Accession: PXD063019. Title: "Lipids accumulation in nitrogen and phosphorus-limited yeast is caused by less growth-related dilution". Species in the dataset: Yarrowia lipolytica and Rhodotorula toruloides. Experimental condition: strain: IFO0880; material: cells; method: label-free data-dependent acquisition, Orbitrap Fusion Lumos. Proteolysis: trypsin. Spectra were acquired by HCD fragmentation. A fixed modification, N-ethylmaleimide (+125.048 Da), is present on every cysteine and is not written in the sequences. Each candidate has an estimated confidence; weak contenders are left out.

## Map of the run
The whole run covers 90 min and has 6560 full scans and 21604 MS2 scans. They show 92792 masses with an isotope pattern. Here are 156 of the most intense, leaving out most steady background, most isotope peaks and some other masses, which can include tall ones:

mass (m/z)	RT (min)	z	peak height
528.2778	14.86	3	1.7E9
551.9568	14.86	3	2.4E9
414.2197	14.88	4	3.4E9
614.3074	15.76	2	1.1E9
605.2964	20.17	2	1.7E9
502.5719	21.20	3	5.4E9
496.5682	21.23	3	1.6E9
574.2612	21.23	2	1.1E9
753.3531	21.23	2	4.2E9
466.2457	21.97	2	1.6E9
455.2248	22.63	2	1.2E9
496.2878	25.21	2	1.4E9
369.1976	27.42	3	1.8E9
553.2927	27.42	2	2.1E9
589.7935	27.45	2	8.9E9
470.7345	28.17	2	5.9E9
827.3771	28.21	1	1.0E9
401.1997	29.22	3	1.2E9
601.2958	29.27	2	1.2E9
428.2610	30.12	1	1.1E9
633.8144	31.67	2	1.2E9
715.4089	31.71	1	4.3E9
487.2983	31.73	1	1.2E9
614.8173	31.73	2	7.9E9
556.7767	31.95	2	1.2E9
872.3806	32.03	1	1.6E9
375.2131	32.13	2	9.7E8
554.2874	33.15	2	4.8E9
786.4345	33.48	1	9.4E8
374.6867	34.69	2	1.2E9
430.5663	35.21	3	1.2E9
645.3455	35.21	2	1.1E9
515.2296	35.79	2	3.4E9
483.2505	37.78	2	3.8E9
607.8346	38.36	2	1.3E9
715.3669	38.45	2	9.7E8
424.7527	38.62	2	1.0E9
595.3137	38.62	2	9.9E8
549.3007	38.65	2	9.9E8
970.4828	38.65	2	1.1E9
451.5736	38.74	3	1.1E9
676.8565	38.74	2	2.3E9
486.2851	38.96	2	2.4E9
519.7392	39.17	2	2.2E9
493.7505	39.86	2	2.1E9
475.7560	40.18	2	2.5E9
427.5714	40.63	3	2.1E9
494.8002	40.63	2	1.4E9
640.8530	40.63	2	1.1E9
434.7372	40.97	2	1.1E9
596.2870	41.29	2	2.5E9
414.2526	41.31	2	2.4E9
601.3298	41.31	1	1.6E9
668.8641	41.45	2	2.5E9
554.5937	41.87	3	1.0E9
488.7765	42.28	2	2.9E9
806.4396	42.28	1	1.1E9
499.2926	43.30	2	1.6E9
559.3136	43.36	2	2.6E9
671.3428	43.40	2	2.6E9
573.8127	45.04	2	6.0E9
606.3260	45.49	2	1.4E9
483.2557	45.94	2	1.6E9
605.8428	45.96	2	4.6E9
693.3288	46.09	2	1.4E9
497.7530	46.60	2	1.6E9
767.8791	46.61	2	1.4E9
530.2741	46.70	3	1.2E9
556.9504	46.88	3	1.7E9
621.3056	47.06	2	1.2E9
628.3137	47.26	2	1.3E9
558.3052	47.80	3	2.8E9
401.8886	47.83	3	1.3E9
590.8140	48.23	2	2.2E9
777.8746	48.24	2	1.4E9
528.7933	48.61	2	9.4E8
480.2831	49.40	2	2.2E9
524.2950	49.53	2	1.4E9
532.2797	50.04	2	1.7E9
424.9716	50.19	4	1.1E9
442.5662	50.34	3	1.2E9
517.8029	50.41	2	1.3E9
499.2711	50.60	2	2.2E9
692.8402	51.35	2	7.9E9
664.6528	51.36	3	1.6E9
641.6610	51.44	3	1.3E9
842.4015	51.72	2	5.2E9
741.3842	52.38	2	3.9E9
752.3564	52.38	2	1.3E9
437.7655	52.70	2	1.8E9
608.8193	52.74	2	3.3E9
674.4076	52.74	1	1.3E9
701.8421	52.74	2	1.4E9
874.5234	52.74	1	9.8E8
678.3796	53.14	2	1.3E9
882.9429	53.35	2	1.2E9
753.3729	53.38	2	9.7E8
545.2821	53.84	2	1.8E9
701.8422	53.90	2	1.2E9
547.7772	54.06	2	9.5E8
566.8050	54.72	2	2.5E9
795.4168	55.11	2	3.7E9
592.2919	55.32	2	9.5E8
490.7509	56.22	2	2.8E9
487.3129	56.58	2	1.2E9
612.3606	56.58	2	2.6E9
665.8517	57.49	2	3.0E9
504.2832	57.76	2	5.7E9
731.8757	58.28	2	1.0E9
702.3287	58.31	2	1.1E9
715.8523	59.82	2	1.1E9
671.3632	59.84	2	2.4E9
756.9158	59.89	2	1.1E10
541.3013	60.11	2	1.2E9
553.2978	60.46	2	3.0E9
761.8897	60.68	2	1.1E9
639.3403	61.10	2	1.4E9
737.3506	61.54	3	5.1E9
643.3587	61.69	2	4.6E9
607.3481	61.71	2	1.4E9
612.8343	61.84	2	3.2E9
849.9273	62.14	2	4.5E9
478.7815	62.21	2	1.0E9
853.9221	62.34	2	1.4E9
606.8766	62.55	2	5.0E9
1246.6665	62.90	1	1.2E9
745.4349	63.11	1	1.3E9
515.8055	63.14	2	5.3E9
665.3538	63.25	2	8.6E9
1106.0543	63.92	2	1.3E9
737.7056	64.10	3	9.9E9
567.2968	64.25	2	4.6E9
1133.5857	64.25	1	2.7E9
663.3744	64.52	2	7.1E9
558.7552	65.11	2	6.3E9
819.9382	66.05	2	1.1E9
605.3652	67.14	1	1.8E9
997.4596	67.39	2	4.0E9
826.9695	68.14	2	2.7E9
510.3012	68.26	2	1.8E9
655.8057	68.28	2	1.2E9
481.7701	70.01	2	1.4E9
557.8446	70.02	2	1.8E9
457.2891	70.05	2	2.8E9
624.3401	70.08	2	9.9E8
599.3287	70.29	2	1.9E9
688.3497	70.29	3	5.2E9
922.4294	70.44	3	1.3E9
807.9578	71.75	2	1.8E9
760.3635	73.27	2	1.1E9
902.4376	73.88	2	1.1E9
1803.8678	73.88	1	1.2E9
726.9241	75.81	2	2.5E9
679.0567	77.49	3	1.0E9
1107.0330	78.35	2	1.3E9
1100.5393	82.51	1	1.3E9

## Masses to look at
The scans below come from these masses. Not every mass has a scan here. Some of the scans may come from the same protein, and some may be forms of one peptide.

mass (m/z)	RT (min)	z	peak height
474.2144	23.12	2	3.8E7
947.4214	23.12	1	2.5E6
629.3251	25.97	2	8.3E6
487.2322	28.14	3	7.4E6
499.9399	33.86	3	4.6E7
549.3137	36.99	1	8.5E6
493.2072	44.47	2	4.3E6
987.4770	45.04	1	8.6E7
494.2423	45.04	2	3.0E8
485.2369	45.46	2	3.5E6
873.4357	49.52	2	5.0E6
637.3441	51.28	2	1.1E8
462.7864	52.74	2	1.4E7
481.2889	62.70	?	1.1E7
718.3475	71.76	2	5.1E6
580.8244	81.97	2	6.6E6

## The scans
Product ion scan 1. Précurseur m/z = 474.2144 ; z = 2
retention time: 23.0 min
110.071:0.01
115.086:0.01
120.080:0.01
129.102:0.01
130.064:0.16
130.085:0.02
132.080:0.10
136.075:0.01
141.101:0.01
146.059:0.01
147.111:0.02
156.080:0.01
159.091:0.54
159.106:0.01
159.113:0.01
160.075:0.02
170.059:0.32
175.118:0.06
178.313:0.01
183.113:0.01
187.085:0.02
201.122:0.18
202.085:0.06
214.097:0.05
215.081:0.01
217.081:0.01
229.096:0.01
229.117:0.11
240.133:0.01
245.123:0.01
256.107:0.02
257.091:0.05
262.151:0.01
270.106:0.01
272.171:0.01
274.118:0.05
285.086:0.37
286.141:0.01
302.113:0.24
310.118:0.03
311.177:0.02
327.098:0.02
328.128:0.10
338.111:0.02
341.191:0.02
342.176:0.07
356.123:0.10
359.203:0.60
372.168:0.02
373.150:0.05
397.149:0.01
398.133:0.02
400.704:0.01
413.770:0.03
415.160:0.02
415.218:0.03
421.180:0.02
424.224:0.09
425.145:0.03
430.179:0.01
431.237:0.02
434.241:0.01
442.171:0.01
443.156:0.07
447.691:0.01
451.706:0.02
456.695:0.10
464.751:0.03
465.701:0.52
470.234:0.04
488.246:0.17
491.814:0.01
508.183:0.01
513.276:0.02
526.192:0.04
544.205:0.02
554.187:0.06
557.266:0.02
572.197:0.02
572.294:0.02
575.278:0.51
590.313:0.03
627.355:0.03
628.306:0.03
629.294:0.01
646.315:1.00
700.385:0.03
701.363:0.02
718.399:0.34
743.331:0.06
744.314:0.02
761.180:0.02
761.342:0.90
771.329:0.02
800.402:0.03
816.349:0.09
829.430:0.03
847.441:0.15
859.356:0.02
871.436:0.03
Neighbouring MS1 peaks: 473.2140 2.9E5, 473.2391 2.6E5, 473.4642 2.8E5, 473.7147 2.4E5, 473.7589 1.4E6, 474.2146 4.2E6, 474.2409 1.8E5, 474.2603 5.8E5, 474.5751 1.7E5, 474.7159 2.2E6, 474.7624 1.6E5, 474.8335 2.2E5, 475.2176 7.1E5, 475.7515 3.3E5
What each peak is: 175.12 = y1 +R, 262.15 = y2 +S, 359.20 = y3 +P, 488.25 = y4 +E, 575.28 = y5 +S, 646.32 = y6 +A, 761.34 = y7 +D, 302.11 = b2 +WD, 373.15 = b3 +A, 245.12 = y2-NH3, 341.19 = y3-H2O, 342.18 = y3-NH3, 470.23 = y4-H2O, 557.27 = y5-H2O, 628.31 = y6-H2O, 629.29 = y6-NH3, 743.33 = y7-H2O, 744.31 = y7-NH3, 372.17 = y7-H2O++, 442.17 = b4-H2O, 274.12 = a2, 465.70 = precursor-NH3++, 217.08 = SE internal, 159.09 = imm. W
Ranking: {"WDASEPSR": "almost certain"}
From: Cystathionine gamma-synthase (AAT19DRAFT_16742, A0A2T0A472)

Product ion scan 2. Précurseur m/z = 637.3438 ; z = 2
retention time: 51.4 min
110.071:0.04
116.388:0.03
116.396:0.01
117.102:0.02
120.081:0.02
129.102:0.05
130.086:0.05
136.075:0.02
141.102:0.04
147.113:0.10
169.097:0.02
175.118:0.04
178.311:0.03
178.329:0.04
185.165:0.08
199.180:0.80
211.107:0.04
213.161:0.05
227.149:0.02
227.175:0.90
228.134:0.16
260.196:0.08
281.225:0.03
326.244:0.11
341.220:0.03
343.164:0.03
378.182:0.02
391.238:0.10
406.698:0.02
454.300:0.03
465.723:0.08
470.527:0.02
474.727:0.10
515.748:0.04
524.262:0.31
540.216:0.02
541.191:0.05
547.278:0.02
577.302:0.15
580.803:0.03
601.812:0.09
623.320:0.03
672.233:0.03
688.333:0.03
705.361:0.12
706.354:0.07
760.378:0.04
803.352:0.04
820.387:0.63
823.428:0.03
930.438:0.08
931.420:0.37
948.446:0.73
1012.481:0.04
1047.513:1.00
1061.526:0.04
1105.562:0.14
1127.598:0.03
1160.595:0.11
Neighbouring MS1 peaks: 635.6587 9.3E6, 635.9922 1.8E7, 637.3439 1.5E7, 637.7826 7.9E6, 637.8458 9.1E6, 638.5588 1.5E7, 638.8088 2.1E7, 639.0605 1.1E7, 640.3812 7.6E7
What each peak is: 147.11 = y1 +K, 260.20 = y2 +L, 391.24 = y3 +M, 577.30 = y5 +GE, 705.36 = y6 +Q, 820.39 = y7 +N[Deamidated], 948.45 = y8 +Q, 474.73 = y8++, 1047.51 = y9 +V, 524.26 = y9++, 1160.60 = y10 +L, 580.80 = y10++, 227.18 = b2 +LL, 326.24 = b3 +V, 454.30 = b4 +Q, 129.10 = y1-H2O, 130.09 = y1-NH3, 688.33 = y6-NH3, 930.44 = y8-H2O, 931.42 = y8-NH3, 465.72 = y8-H2O++, 515.75 = y9-NH3++, 199.18 = a2, 185.17 = LV-CO internal, 213.16 = LV internal, 228.13 = VQ internal, 341.22 = LVQ internal, 343.16 = VQN[Deamidated] internal
Ranking: {"LLVQN[Deamidated]QGEMLK": "highly likely", "LLVQNQ[Deamidated]GEMLK": "less likely"}
From: ADP/ATP translocase (Rt10032_c19g6129, A0A511KP11)

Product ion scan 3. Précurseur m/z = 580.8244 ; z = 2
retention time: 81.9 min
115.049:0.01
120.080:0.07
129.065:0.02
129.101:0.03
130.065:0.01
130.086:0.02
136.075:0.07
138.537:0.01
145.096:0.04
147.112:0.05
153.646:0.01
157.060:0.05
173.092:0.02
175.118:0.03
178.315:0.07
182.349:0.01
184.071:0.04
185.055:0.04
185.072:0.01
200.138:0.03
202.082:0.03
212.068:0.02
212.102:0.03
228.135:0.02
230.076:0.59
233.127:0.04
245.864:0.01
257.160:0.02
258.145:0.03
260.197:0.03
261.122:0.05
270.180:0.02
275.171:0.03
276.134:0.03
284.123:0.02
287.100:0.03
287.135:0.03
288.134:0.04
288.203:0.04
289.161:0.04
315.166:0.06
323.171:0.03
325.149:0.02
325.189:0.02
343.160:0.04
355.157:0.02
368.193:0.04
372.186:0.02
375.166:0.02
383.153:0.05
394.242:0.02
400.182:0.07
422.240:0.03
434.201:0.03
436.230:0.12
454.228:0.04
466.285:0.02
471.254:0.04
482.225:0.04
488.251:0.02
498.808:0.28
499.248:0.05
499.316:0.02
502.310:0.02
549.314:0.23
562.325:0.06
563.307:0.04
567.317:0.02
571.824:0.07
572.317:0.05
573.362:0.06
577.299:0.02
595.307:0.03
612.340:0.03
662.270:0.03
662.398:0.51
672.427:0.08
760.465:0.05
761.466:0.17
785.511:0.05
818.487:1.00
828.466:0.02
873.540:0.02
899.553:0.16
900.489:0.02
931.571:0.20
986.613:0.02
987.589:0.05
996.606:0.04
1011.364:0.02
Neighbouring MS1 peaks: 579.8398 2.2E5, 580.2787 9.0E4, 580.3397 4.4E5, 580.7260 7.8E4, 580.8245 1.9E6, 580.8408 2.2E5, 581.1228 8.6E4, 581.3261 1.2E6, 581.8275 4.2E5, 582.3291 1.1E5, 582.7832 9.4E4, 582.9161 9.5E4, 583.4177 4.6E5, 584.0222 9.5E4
What each peak is: 175.12 = y1 +R, 289.16 = y2 +N, 436.23 = y3 +F, 549.31 = y4 +L, 662.40 = y5 +L, 761.47 = y6 +V, 818.49 = y7 +G, 931.57 = y8 +I, 466.29 = y8++, 230.08 = b2 +NN[Deamidated], 343.16 = b3 +I, 400.18 = b4 +G, 499.25 = b5 +V, 612.34 = b6 +L, 212.07 = b2-H2O, 325.15 = b3-H2O, 383.15 = b4-NH3, 482.23 = b5-NH3, 595.31 = b6-NH3, 202.08 = a2, 315.17 = a3, 372.19 = a4, 471.25 = a5, 571.82 = precursor-H2O++, 270.18 = IGV internal, 120.08 = imm. F
Ranking: {"NN[Deamidated]IGVLLFNR": "highly likely", "N[Deamidated]NIGVLLFNR": "less likely"}
From: BY PROTMAP: gi|472580707|gb|EMS18485.1| Pol II transcription elongation factor [Rhodosporidium toruloides NP11] gi|647402933|emb|CDR49121.1| RHTO0S23e01068g1_1 [Rhodosporidium toruloides] (FGENESH: predicted gene_1.53, A0A0K3C6C1)

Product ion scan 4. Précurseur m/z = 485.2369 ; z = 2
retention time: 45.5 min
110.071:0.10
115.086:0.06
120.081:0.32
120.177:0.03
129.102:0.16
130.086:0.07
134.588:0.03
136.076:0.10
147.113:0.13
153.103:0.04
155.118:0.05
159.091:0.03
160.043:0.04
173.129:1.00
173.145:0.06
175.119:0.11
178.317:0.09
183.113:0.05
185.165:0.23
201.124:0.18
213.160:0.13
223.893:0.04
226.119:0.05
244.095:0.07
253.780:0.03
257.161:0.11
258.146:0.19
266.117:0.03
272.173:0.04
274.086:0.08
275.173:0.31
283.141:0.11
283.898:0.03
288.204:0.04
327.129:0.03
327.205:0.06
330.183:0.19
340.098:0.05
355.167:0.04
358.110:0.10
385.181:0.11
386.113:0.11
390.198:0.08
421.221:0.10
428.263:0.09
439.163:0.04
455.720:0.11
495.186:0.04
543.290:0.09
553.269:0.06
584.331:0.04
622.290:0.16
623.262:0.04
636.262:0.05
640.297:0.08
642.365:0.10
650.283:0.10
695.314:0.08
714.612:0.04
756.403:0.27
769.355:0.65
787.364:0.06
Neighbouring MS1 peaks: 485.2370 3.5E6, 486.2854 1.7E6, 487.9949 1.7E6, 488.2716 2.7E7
What each peak is: 147.11 = y1 +K, 275.17 = y2 +Q, 390.20 = y3 +D, 553.27 = y4 +Y, 622.29 = y5 +S[Dehydrated], 769.36 = y6 +F, 385.18 = y6++, 201.12 = b2 +SL, 695.31 = b6, 129.10 = y1-H2O, 130.09 = y1-NH3, 257.16 = y2-H2O, 258.15 = y2-NH3, 183.11 = b2-H2O, 330.18 = b3-H2O, 173.13 = a2, 244.10 = DQ internal, 495.19 = FS[Dehydrated]YD internal, 120.08 = imm. F, 136.08 = imm. Y
Ranking: {"SLFS[Dehydrated]YDQK": "more likely than not"}
From: ADP/ATP translocase (Rt10032_c19g6129, A0A511KP11), if the peptide is right

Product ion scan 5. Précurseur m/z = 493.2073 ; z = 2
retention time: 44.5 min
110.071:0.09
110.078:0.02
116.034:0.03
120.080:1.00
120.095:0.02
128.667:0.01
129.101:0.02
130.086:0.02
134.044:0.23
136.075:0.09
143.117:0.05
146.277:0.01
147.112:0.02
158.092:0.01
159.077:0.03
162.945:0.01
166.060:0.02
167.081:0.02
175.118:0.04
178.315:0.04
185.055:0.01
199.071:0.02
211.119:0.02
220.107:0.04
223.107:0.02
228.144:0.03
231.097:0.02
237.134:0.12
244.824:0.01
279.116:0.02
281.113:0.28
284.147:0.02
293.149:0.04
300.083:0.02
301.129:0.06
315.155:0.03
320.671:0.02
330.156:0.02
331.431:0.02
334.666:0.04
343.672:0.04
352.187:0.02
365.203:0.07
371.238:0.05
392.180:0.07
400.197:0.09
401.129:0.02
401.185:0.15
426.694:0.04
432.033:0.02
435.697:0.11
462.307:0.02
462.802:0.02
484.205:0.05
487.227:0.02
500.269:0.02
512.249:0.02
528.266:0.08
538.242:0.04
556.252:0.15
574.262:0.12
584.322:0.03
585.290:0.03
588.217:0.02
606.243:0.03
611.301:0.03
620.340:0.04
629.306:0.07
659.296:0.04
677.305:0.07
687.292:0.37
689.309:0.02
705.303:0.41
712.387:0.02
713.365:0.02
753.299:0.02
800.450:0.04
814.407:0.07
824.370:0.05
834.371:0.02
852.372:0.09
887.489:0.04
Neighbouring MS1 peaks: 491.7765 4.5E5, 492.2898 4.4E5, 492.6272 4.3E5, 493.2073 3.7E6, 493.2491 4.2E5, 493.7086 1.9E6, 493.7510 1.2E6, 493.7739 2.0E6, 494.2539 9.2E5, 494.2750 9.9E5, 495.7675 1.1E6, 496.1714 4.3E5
What each peak is: 134.04 = y1 +D, 281.11 = y2 +F, 237.13 = b2 +VH, 400.20 = b3 +Y, 487.23 = b4 +S, 574.26 = b5 +S, 705.30 = b6 +M, 852.37 = b7 +F, 426.69 = b7++, 116.03 = y1-H2O, 556.25 = b5-H2O, 687.29 = b6-H2O, 677.31 = a6, 824.37 = a7, 484.21 = precursor-H2O++, 279.12 = MF internal, 301.13 = HY internal, 110.07 = imm. H, 120.08 = imm. F, 136.08 = imm. Y
Ranking: {"VHYSSMFD": "almost certain"}
From: ADP/ATP translocase (Rt10032_c19g6129, A0A511KP11)

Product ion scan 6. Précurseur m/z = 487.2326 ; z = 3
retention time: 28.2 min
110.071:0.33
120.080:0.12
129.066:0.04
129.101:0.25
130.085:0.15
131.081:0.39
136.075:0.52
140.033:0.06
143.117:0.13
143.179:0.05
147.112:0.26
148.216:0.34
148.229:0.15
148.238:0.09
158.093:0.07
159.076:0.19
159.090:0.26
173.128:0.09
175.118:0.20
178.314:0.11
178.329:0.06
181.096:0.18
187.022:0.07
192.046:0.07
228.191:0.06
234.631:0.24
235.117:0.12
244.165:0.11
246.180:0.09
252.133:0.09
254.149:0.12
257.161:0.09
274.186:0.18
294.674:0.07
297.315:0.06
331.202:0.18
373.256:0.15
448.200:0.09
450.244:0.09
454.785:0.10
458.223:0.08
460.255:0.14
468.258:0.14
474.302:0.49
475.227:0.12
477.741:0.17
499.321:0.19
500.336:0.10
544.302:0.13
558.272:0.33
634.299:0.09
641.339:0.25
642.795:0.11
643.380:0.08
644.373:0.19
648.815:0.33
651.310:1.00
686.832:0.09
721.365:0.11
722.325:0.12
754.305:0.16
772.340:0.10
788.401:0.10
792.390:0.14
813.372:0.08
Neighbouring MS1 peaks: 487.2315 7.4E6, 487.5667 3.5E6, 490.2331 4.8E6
What each peak is: none made
Ranking: no reliable match

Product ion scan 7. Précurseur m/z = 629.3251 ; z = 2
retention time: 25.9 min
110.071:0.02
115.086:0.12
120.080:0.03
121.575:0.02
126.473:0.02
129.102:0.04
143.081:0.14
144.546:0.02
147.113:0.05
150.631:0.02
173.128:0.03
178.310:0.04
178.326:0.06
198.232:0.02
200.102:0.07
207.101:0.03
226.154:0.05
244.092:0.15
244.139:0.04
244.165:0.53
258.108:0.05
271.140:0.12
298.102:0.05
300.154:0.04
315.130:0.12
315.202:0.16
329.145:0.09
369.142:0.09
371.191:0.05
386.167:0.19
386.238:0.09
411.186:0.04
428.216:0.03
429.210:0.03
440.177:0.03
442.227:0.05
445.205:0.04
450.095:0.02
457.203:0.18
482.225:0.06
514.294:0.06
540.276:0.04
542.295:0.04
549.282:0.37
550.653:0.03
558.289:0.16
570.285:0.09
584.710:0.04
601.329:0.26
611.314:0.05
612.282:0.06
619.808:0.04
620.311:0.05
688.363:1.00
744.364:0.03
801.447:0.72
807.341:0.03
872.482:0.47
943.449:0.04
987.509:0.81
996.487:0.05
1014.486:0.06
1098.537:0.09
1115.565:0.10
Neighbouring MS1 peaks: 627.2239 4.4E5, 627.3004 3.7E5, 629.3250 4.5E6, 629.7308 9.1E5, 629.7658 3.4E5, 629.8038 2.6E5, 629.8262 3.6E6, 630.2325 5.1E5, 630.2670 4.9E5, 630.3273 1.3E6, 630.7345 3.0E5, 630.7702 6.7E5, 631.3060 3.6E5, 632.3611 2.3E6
What each peak is: 147.11 = y1 +K, 244.17 = y2 +P, 315.20 = y3 +A, 386.24 = y4 +A, 514.29 = y5 +Q, 601.33 = y6 +S, 688.36 = y7 +S, 801.45 = y8 +L, 872.48 = y9 +A, 987.51 = y10 +D, 1115.57 = y11 +Q, 558.29 = y11++, 143.08 = b2 +AA, 271.14 = b3 +Q, 386.17 = b4 +D, 457.20 = b5 +A, 570.29 = b6 +L, 943.45 = b10, 1014.49 = b11 +A, 129.10 = y1-H2O, 226.15 = y2-H2O, 1098.54 = y11-NH3, 549.28 = y11-H2O++, 369.14 = b4-NH3, 440.18 = b5-NH3, 115.09 = a2, 429.21 = a5, 542.30 = a6, 620.31 = precursor-H2O++, 200.10 = AQ internal, 244.09 = QD internal, 300.15 = DAL internal, 315.13 = AQD internal, 428.22 = QDAL internal
Ranking: {"AAQDALSSQAAPK": "almost certain"}
From: BY PROTMAP: gi|472581341|gb|EMS19080.1| tubulin folding cofactor C [Rhodosporidium toruloides NP11] gi|647395474|emb|CDR36914.1| RHTO0S02e08460g1_1 [Rhodosporidium toruloides] (FGENESH: predicted gene_8.222, A0A0K3CMU9)

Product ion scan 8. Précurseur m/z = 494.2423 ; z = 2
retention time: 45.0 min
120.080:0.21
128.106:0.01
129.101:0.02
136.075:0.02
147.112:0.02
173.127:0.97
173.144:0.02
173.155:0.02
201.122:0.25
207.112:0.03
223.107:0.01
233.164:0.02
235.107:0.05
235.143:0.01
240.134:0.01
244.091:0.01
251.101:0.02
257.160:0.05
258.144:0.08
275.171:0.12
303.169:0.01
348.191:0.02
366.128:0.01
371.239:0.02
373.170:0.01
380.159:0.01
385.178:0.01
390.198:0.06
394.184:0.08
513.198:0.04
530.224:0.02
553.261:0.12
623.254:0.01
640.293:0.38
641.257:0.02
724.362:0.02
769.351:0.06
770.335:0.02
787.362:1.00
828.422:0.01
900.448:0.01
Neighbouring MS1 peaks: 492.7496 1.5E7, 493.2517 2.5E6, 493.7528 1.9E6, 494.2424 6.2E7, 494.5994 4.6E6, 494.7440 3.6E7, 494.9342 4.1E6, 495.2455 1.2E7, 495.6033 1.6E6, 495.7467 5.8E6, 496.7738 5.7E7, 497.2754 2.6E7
What each peak is: 147.11 = y1 +K, 275.17 = y2 +Q, 390.20 = y3 +D, 553.26 = y4 +Y, 640.29 = y5 +S, 787.36 = y6 +F, 394.18 = y6++, 900.45 = y7 +L, 201.12 = b2 +SL, 348.19 = b3 +F, 129.10 = y1-H2O, 257.16 = y2-H2O, 258.14 = y2-NH3, 373.17 = y3-NH3, 769.35 = y6-H2O, 770.34 = y6-NH3, 385.18 = y6-H2O++, 173.13 = a2, 207.11 = FS-CO internal, 223.11 = SY-CO internal, 235.11 = FS internal, 244.09 = DQ internal, 251.10 = SY internal, 366.13 = SYD internal, 513.20 = FSYD internal, 120.08 = imm. F, 136.08 = imm. Y
Ranking: {"SLFSYDQK": "almost certain"}
From: ADP/ATP translocase (Rt10032_c19g6129, A0A511KP11)

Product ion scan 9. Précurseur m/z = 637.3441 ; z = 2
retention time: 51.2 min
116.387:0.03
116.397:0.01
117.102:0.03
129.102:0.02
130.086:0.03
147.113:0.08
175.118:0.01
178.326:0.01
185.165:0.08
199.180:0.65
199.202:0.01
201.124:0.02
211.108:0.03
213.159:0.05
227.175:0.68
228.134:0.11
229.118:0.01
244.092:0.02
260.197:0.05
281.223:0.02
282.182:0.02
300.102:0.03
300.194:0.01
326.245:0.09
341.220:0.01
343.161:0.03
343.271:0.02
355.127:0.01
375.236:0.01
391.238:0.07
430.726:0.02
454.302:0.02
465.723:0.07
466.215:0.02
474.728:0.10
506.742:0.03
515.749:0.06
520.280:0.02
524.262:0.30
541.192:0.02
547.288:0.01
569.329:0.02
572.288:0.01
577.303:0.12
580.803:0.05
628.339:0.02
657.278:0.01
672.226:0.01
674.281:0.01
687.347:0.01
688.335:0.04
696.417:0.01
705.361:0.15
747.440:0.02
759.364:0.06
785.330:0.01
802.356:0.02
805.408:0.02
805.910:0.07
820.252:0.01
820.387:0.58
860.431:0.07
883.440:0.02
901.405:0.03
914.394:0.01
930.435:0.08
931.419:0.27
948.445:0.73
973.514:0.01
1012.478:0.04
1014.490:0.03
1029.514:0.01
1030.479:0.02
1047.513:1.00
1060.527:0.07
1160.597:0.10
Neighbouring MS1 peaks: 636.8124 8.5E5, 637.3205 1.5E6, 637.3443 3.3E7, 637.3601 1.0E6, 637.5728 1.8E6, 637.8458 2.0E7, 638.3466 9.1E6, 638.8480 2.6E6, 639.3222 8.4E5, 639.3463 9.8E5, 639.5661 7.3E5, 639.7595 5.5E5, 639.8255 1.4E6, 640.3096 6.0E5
The same precursor as scan 2 and at about the same time. Shared peaks include that scan's y6, y7, y8, y8++, y9, y9++, y10 and y10++.
What each peak is: 147.11 = y1 +K, 260.20 = y2 +L, 391.24 = y3 +M, 520.28 = y4 +E, 577.30 = y5 +G, 705.36 = y6 +Q, 820.39 = y7 +N[Deamidated], 948.45 = y8 +Q, 474.73 = y8++, 1047.51 = y9 +V, 524.26 = y9++, 1160.60 = y10 +L, 580.80 = y10++, 227.18 = b2 +LL, 326.25 = b3 +V, 454.30 = b4 +Q, 569.33 = b5 +N[Deamidated], 1014.49 = b9, 129.10 = y1-H2O, 130.09 = y1-NH3, 687.35 = y6-H2O, 688.34 = y6-NH3, 930.44 = y8-H2O, 931.42 = y8-NH3, 465.72 = y8-H2O++, 466.22 = y8-NH3++, 1030.48 = y9-NH3, 515.75 = y9-NH3++, 572.29 = y10-NH3++, 199.18 = a2, 628.34 = precursor-H2O++, 185.17 = LV-CO internal, 213.16 = LV internal, 228.13 = VQ internal, 244.09 = QN[Deamidated] internal, 341.22 = LVQ internal, 343.16 = VQN[Deamidated] internal
Ranking: {"LLVQN[Deamidated]QGEMLK": "almost certain"}
From: ADP/ATP translocase (Rt10032_c19g6129, A0A511KP11)

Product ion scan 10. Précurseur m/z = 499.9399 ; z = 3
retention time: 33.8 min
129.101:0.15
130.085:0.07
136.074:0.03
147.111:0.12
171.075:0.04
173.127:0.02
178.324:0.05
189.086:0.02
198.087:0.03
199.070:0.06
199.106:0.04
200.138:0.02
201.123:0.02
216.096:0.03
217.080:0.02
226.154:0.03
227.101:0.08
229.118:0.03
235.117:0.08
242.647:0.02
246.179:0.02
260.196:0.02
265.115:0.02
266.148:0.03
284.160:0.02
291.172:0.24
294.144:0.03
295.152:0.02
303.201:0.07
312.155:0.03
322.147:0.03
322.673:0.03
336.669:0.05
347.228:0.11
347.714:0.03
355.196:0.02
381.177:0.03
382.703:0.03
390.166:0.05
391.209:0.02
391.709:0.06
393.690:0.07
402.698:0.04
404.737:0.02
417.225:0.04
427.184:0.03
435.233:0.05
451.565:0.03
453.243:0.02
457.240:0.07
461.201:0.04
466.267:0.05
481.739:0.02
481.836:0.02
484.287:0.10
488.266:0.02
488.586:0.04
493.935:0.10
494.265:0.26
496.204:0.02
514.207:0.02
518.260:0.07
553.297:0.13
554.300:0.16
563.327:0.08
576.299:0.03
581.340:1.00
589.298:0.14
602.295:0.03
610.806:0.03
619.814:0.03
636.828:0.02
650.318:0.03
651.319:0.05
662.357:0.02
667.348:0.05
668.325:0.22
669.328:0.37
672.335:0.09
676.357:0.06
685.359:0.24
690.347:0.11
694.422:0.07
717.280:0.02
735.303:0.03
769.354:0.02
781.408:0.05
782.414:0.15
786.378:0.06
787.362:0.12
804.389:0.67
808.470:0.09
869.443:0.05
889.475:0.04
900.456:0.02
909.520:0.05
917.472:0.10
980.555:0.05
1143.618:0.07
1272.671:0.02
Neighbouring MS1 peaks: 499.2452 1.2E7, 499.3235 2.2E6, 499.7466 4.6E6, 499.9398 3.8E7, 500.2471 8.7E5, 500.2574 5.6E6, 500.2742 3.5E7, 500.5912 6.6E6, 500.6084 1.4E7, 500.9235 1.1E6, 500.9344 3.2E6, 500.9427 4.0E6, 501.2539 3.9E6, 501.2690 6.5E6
What each peak is: 147.11 = y1 +K, 260.20 = y2 +L, 347.23 = y3 +S, 484.29 = y4 +H, 242.65 = y4++, 581.34 = y5 +P, 291.17 = y5++, 694.42 = y6 +L, 347.71 = y6++, 808.47 = y7 +N, 404.74 = y7++, 909.52 = y8 +T, 980.56 = y9 +A, 1143.62 = y10 +Y, 1272.67 = y11 +E, 636.83 = y11++, 685.36 = y12++ +P, 457.24 = y12+++, 226.15 = b2 +KP, 355.20 = b3 +E, 518.26 = b4 +Y, 589.30 = b5 +A, 295.15 = b5++, 690.35 = b6 +T, 804.39 = b7 +N, 402.70 = b7++, 917.47 = b8 +L, 576.30 = b10++ +PH, 619.81 = b11++ +S, 676.36 = b12++ +L, 129.10 = y1-H2O, 130.09 = y1-NH3, 563.33 = y5-H2O, 672.34 = b6-H2O, 336.67 = b6-H2O++, 786.38 = b7-H2O, 787.36 = b7-NH3, 393.69 = b7-H2O++, 900.46 = b8-NH3, 610.81 = b11-H2O++, 667.35 = b12-H2O++, 889.48 = a8, 493.94 = precursor-H2O+++, 494.27 = precursor-NH3+++, 173.13 = SL-CO internal, 198.09 = TN-H2O internal, 199.11 = PE-CO internal, 201.12 = SL internal, 216.10 = TN internal, 227.10 = PE internal, 235.12 = PH internal, 390.17 = PEY internal, 435.23 = LPHS internal, 461.20 = PEYA internal, 136.07 = imm. Y
Ranking: {"KPEYATNLPHSLK": "almost certain"}
From: Cystathionine gamma-synthase (AAT19DRAFT_16742, A0A2T0A472)
Probably mixed in: ESLDSYGVK [z=2] - 217.08 = b2, 246.18 = y2, 303.20 = y3, 466.27 = y4, 553.30 = y5, 668.33 = y6, 781.41 = y7

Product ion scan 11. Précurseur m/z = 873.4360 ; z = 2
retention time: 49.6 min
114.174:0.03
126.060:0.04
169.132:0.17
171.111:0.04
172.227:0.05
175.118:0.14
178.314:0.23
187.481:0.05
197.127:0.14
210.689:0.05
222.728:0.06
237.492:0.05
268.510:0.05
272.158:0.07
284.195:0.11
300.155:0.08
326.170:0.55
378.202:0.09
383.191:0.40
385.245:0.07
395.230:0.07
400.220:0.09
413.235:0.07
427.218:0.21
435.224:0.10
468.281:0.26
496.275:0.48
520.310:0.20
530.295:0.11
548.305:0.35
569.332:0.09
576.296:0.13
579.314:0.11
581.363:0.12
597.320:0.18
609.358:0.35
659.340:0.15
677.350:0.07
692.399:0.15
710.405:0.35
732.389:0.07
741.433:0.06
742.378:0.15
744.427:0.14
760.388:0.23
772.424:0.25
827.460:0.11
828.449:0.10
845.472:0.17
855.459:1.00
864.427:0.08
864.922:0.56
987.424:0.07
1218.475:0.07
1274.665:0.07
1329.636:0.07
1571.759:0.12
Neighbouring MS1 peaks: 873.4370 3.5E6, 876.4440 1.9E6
What each peak is: none made
Ranking: unknown

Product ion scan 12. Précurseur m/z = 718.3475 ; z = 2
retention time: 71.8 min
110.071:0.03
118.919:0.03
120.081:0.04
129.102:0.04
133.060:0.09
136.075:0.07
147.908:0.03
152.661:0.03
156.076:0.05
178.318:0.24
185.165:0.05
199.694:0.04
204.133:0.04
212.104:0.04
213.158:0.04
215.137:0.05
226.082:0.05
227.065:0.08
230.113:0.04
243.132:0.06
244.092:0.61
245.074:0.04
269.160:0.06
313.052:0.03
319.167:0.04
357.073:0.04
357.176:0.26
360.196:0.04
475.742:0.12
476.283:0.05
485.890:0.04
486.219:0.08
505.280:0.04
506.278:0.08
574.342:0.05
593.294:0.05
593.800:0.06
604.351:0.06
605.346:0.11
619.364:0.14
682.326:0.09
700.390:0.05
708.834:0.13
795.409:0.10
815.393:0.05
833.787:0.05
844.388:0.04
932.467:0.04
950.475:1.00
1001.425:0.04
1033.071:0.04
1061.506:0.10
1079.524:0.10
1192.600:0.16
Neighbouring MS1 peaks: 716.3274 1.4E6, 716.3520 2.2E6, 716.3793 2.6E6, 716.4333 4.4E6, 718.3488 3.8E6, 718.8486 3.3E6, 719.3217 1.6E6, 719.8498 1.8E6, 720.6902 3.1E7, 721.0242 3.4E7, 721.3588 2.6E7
What each peak is: 156.08 = y1 +H, 269.16 = y2 +L, 950.48 = y8, 475.74 = y8++, 1079.52 = y9 +E, 1192.60 = y10 +L, 244.09 = b2 +DQ, 357.18 = b3 +L, 486.22 = b4 +E, 932.47 = y8-H2O, 1061.51 = y9-H2O, 226.08 = b2-H2O, 227.07 = b2-NH3, 185.17 = VL-CO internal, 213.16 = VL internal, 215.14 = LE-CO internal, 243.13 = LE internal, 682.33 = PGCSVL internal, 110.07 = imm. H
Ranking: {"DQLEPGCSVLLH": "highly likely"}
From: 26S proteasome regulatory subunit 4 homolog (AAT19DRAFT_11458, A0A2S9ZWU1)

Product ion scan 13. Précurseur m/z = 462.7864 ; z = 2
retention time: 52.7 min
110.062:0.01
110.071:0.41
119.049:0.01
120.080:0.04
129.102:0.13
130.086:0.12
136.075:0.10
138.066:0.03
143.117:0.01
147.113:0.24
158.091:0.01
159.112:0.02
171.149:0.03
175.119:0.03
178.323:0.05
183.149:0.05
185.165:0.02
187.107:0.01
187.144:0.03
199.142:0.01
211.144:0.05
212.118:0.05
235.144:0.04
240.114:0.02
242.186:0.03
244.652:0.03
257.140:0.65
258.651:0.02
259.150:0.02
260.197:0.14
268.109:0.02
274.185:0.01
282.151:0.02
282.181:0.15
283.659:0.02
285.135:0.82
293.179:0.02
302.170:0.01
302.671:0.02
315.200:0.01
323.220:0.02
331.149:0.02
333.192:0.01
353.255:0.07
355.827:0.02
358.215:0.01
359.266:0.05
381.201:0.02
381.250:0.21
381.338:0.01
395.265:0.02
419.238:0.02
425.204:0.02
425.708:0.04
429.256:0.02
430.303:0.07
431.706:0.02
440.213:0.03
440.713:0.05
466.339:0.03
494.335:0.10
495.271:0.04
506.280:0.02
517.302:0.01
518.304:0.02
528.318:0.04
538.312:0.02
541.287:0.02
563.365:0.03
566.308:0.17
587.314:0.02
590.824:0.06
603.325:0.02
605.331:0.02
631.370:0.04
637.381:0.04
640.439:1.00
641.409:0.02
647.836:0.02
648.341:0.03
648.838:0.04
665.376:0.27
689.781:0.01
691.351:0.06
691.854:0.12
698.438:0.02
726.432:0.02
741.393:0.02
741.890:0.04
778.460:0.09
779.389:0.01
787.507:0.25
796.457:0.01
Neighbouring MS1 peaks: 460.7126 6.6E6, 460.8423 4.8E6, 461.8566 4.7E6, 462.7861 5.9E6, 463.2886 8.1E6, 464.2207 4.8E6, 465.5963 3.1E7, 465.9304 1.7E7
What each peak is: 147.11 = y1 +K, 260.20 = y2 +L, 359.27 = y3 +V, 430.30 = y4 +A, 640.44 = y6 +PI, 787.51 = y7 +F, 285.14 = b2 +HF, 495.27 = b4 +PI, 566.31 = b5 +A, 283.66 = b5++, 665.38 = b6 +V, 333.19 = b6++, 778.46 = b7 +L, 129.10 = y1-H2O, 130.09 = y1-NH3, 242.19 = y2-H2O, 257.14 = a2, 538.31 = a5, 637.38 = a6, 183.15 = PI-CO internal, 211.14 = PI internal, 282.18 = PIA internal, 358.22 = FPI internal, 381.25 = PIAV internal, 494.34 = PIAVL internal, 110.07 = imm. H, 120.08 = imm. F
Ranking: {"HFPIAVLK": "almost certain"}
From: BY PROTMAP: gi|472588148|gb|EMS25620.1| sulfate permease [Rhodosporidium toruloides NP11] gi|647395934|emb|CDR37845.1| RHTO0S03e00254g1_1 [Rhodosporidium toruloides] (FGENESH: predicted gene_8.42, A0A0K3CME0)

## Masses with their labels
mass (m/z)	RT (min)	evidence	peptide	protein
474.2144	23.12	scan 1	WDASEPSR	Cystathionine gamma-synthase (A0A2T0A472)
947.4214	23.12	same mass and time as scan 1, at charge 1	WDASEPSR	Cystathionine gamma-synthase (A0A2T0A472)
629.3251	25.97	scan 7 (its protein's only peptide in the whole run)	AAQDALSSQAAPK	BY PROTMAP: gi|472581341|gb|EMS19080.1| tubulin folding cofactor C [Rhodosporidium toruloides NP11] gi|647395474|emb|CDR36914.1| RHTO0S02e08460g1_1 [Rhodosporidium toruloides] (A0A0K3CMU9) (rests on one peptide)
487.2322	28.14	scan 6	not assigned	-
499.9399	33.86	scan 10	KPEYATNLPHSLK	Cystathionine gamma-synthase (A0A2T0A472)
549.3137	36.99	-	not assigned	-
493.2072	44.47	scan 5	VHYSSMFD	ADP/ATP translocase (A0A511KP11)
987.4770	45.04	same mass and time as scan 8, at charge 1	SLFSYDQK	ADP/ATP translocase (A0A511KP11)
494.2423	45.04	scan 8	SLFSYDQK	ADP/ATP translocase (A0A511KP11)
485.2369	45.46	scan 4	SLFS[Dehydrated]YDQK (uncertain)	ADP/ATP translocase (A0A511KP11), if the peptide is right
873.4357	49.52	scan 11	not assigned	-
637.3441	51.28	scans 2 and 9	LLVQN[Deamidated]QGEMLK	ADP/ATP translocase (A0A511KP11)
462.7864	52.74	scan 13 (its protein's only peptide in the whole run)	HFPIAVLK	BY PROTMAP: gi|472588148|gb|EMS25620.1| sulfate permease [Rhodosporidium toruloides NP11] gi|647395934|emb|CDR37845.1| RHTO0S03e00254g1_1 [Rhodosporidium toruloides] (A0A0K3CME0) (rests on one peptide)
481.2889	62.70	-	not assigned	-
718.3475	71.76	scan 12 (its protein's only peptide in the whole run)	DQLEPGCSVLLH	26S proteasome regulatory subunit 4 homolog (A0A2S9ZWU1) (rests on one peptide)
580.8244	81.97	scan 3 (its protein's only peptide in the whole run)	NN[Deamidated]IGVLLFNR (site uncertain)	BY PROTMAP: gi|472580707|gb|EMS18485.1| Pol II transcription elongation factor [Rhodosporidium toruloides NP11] gi|647402933|emb|CDR49121.1| RHTO0S23e01068g1_1 [Rhodosporidium toruloides] (A0A0K3C6C1) (rests on one peptide)

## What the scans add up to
- Scans 1 and 10: 2 peptides of Cystathionine gamma-synthase (AAT19DRAFT_16742, A0A2T0A472). These scans cover residues 55-62 and 330-342 of its 412 residues.
- Scans 2, 5, 8 and 9: 3 peptides of ADP/ATP translocase (Rt10032_c19g6129, A0A511KP11). These scans cover residues 37-47, 101-108 and 253-260 of its 312 residues. Scan 4 may belong here too.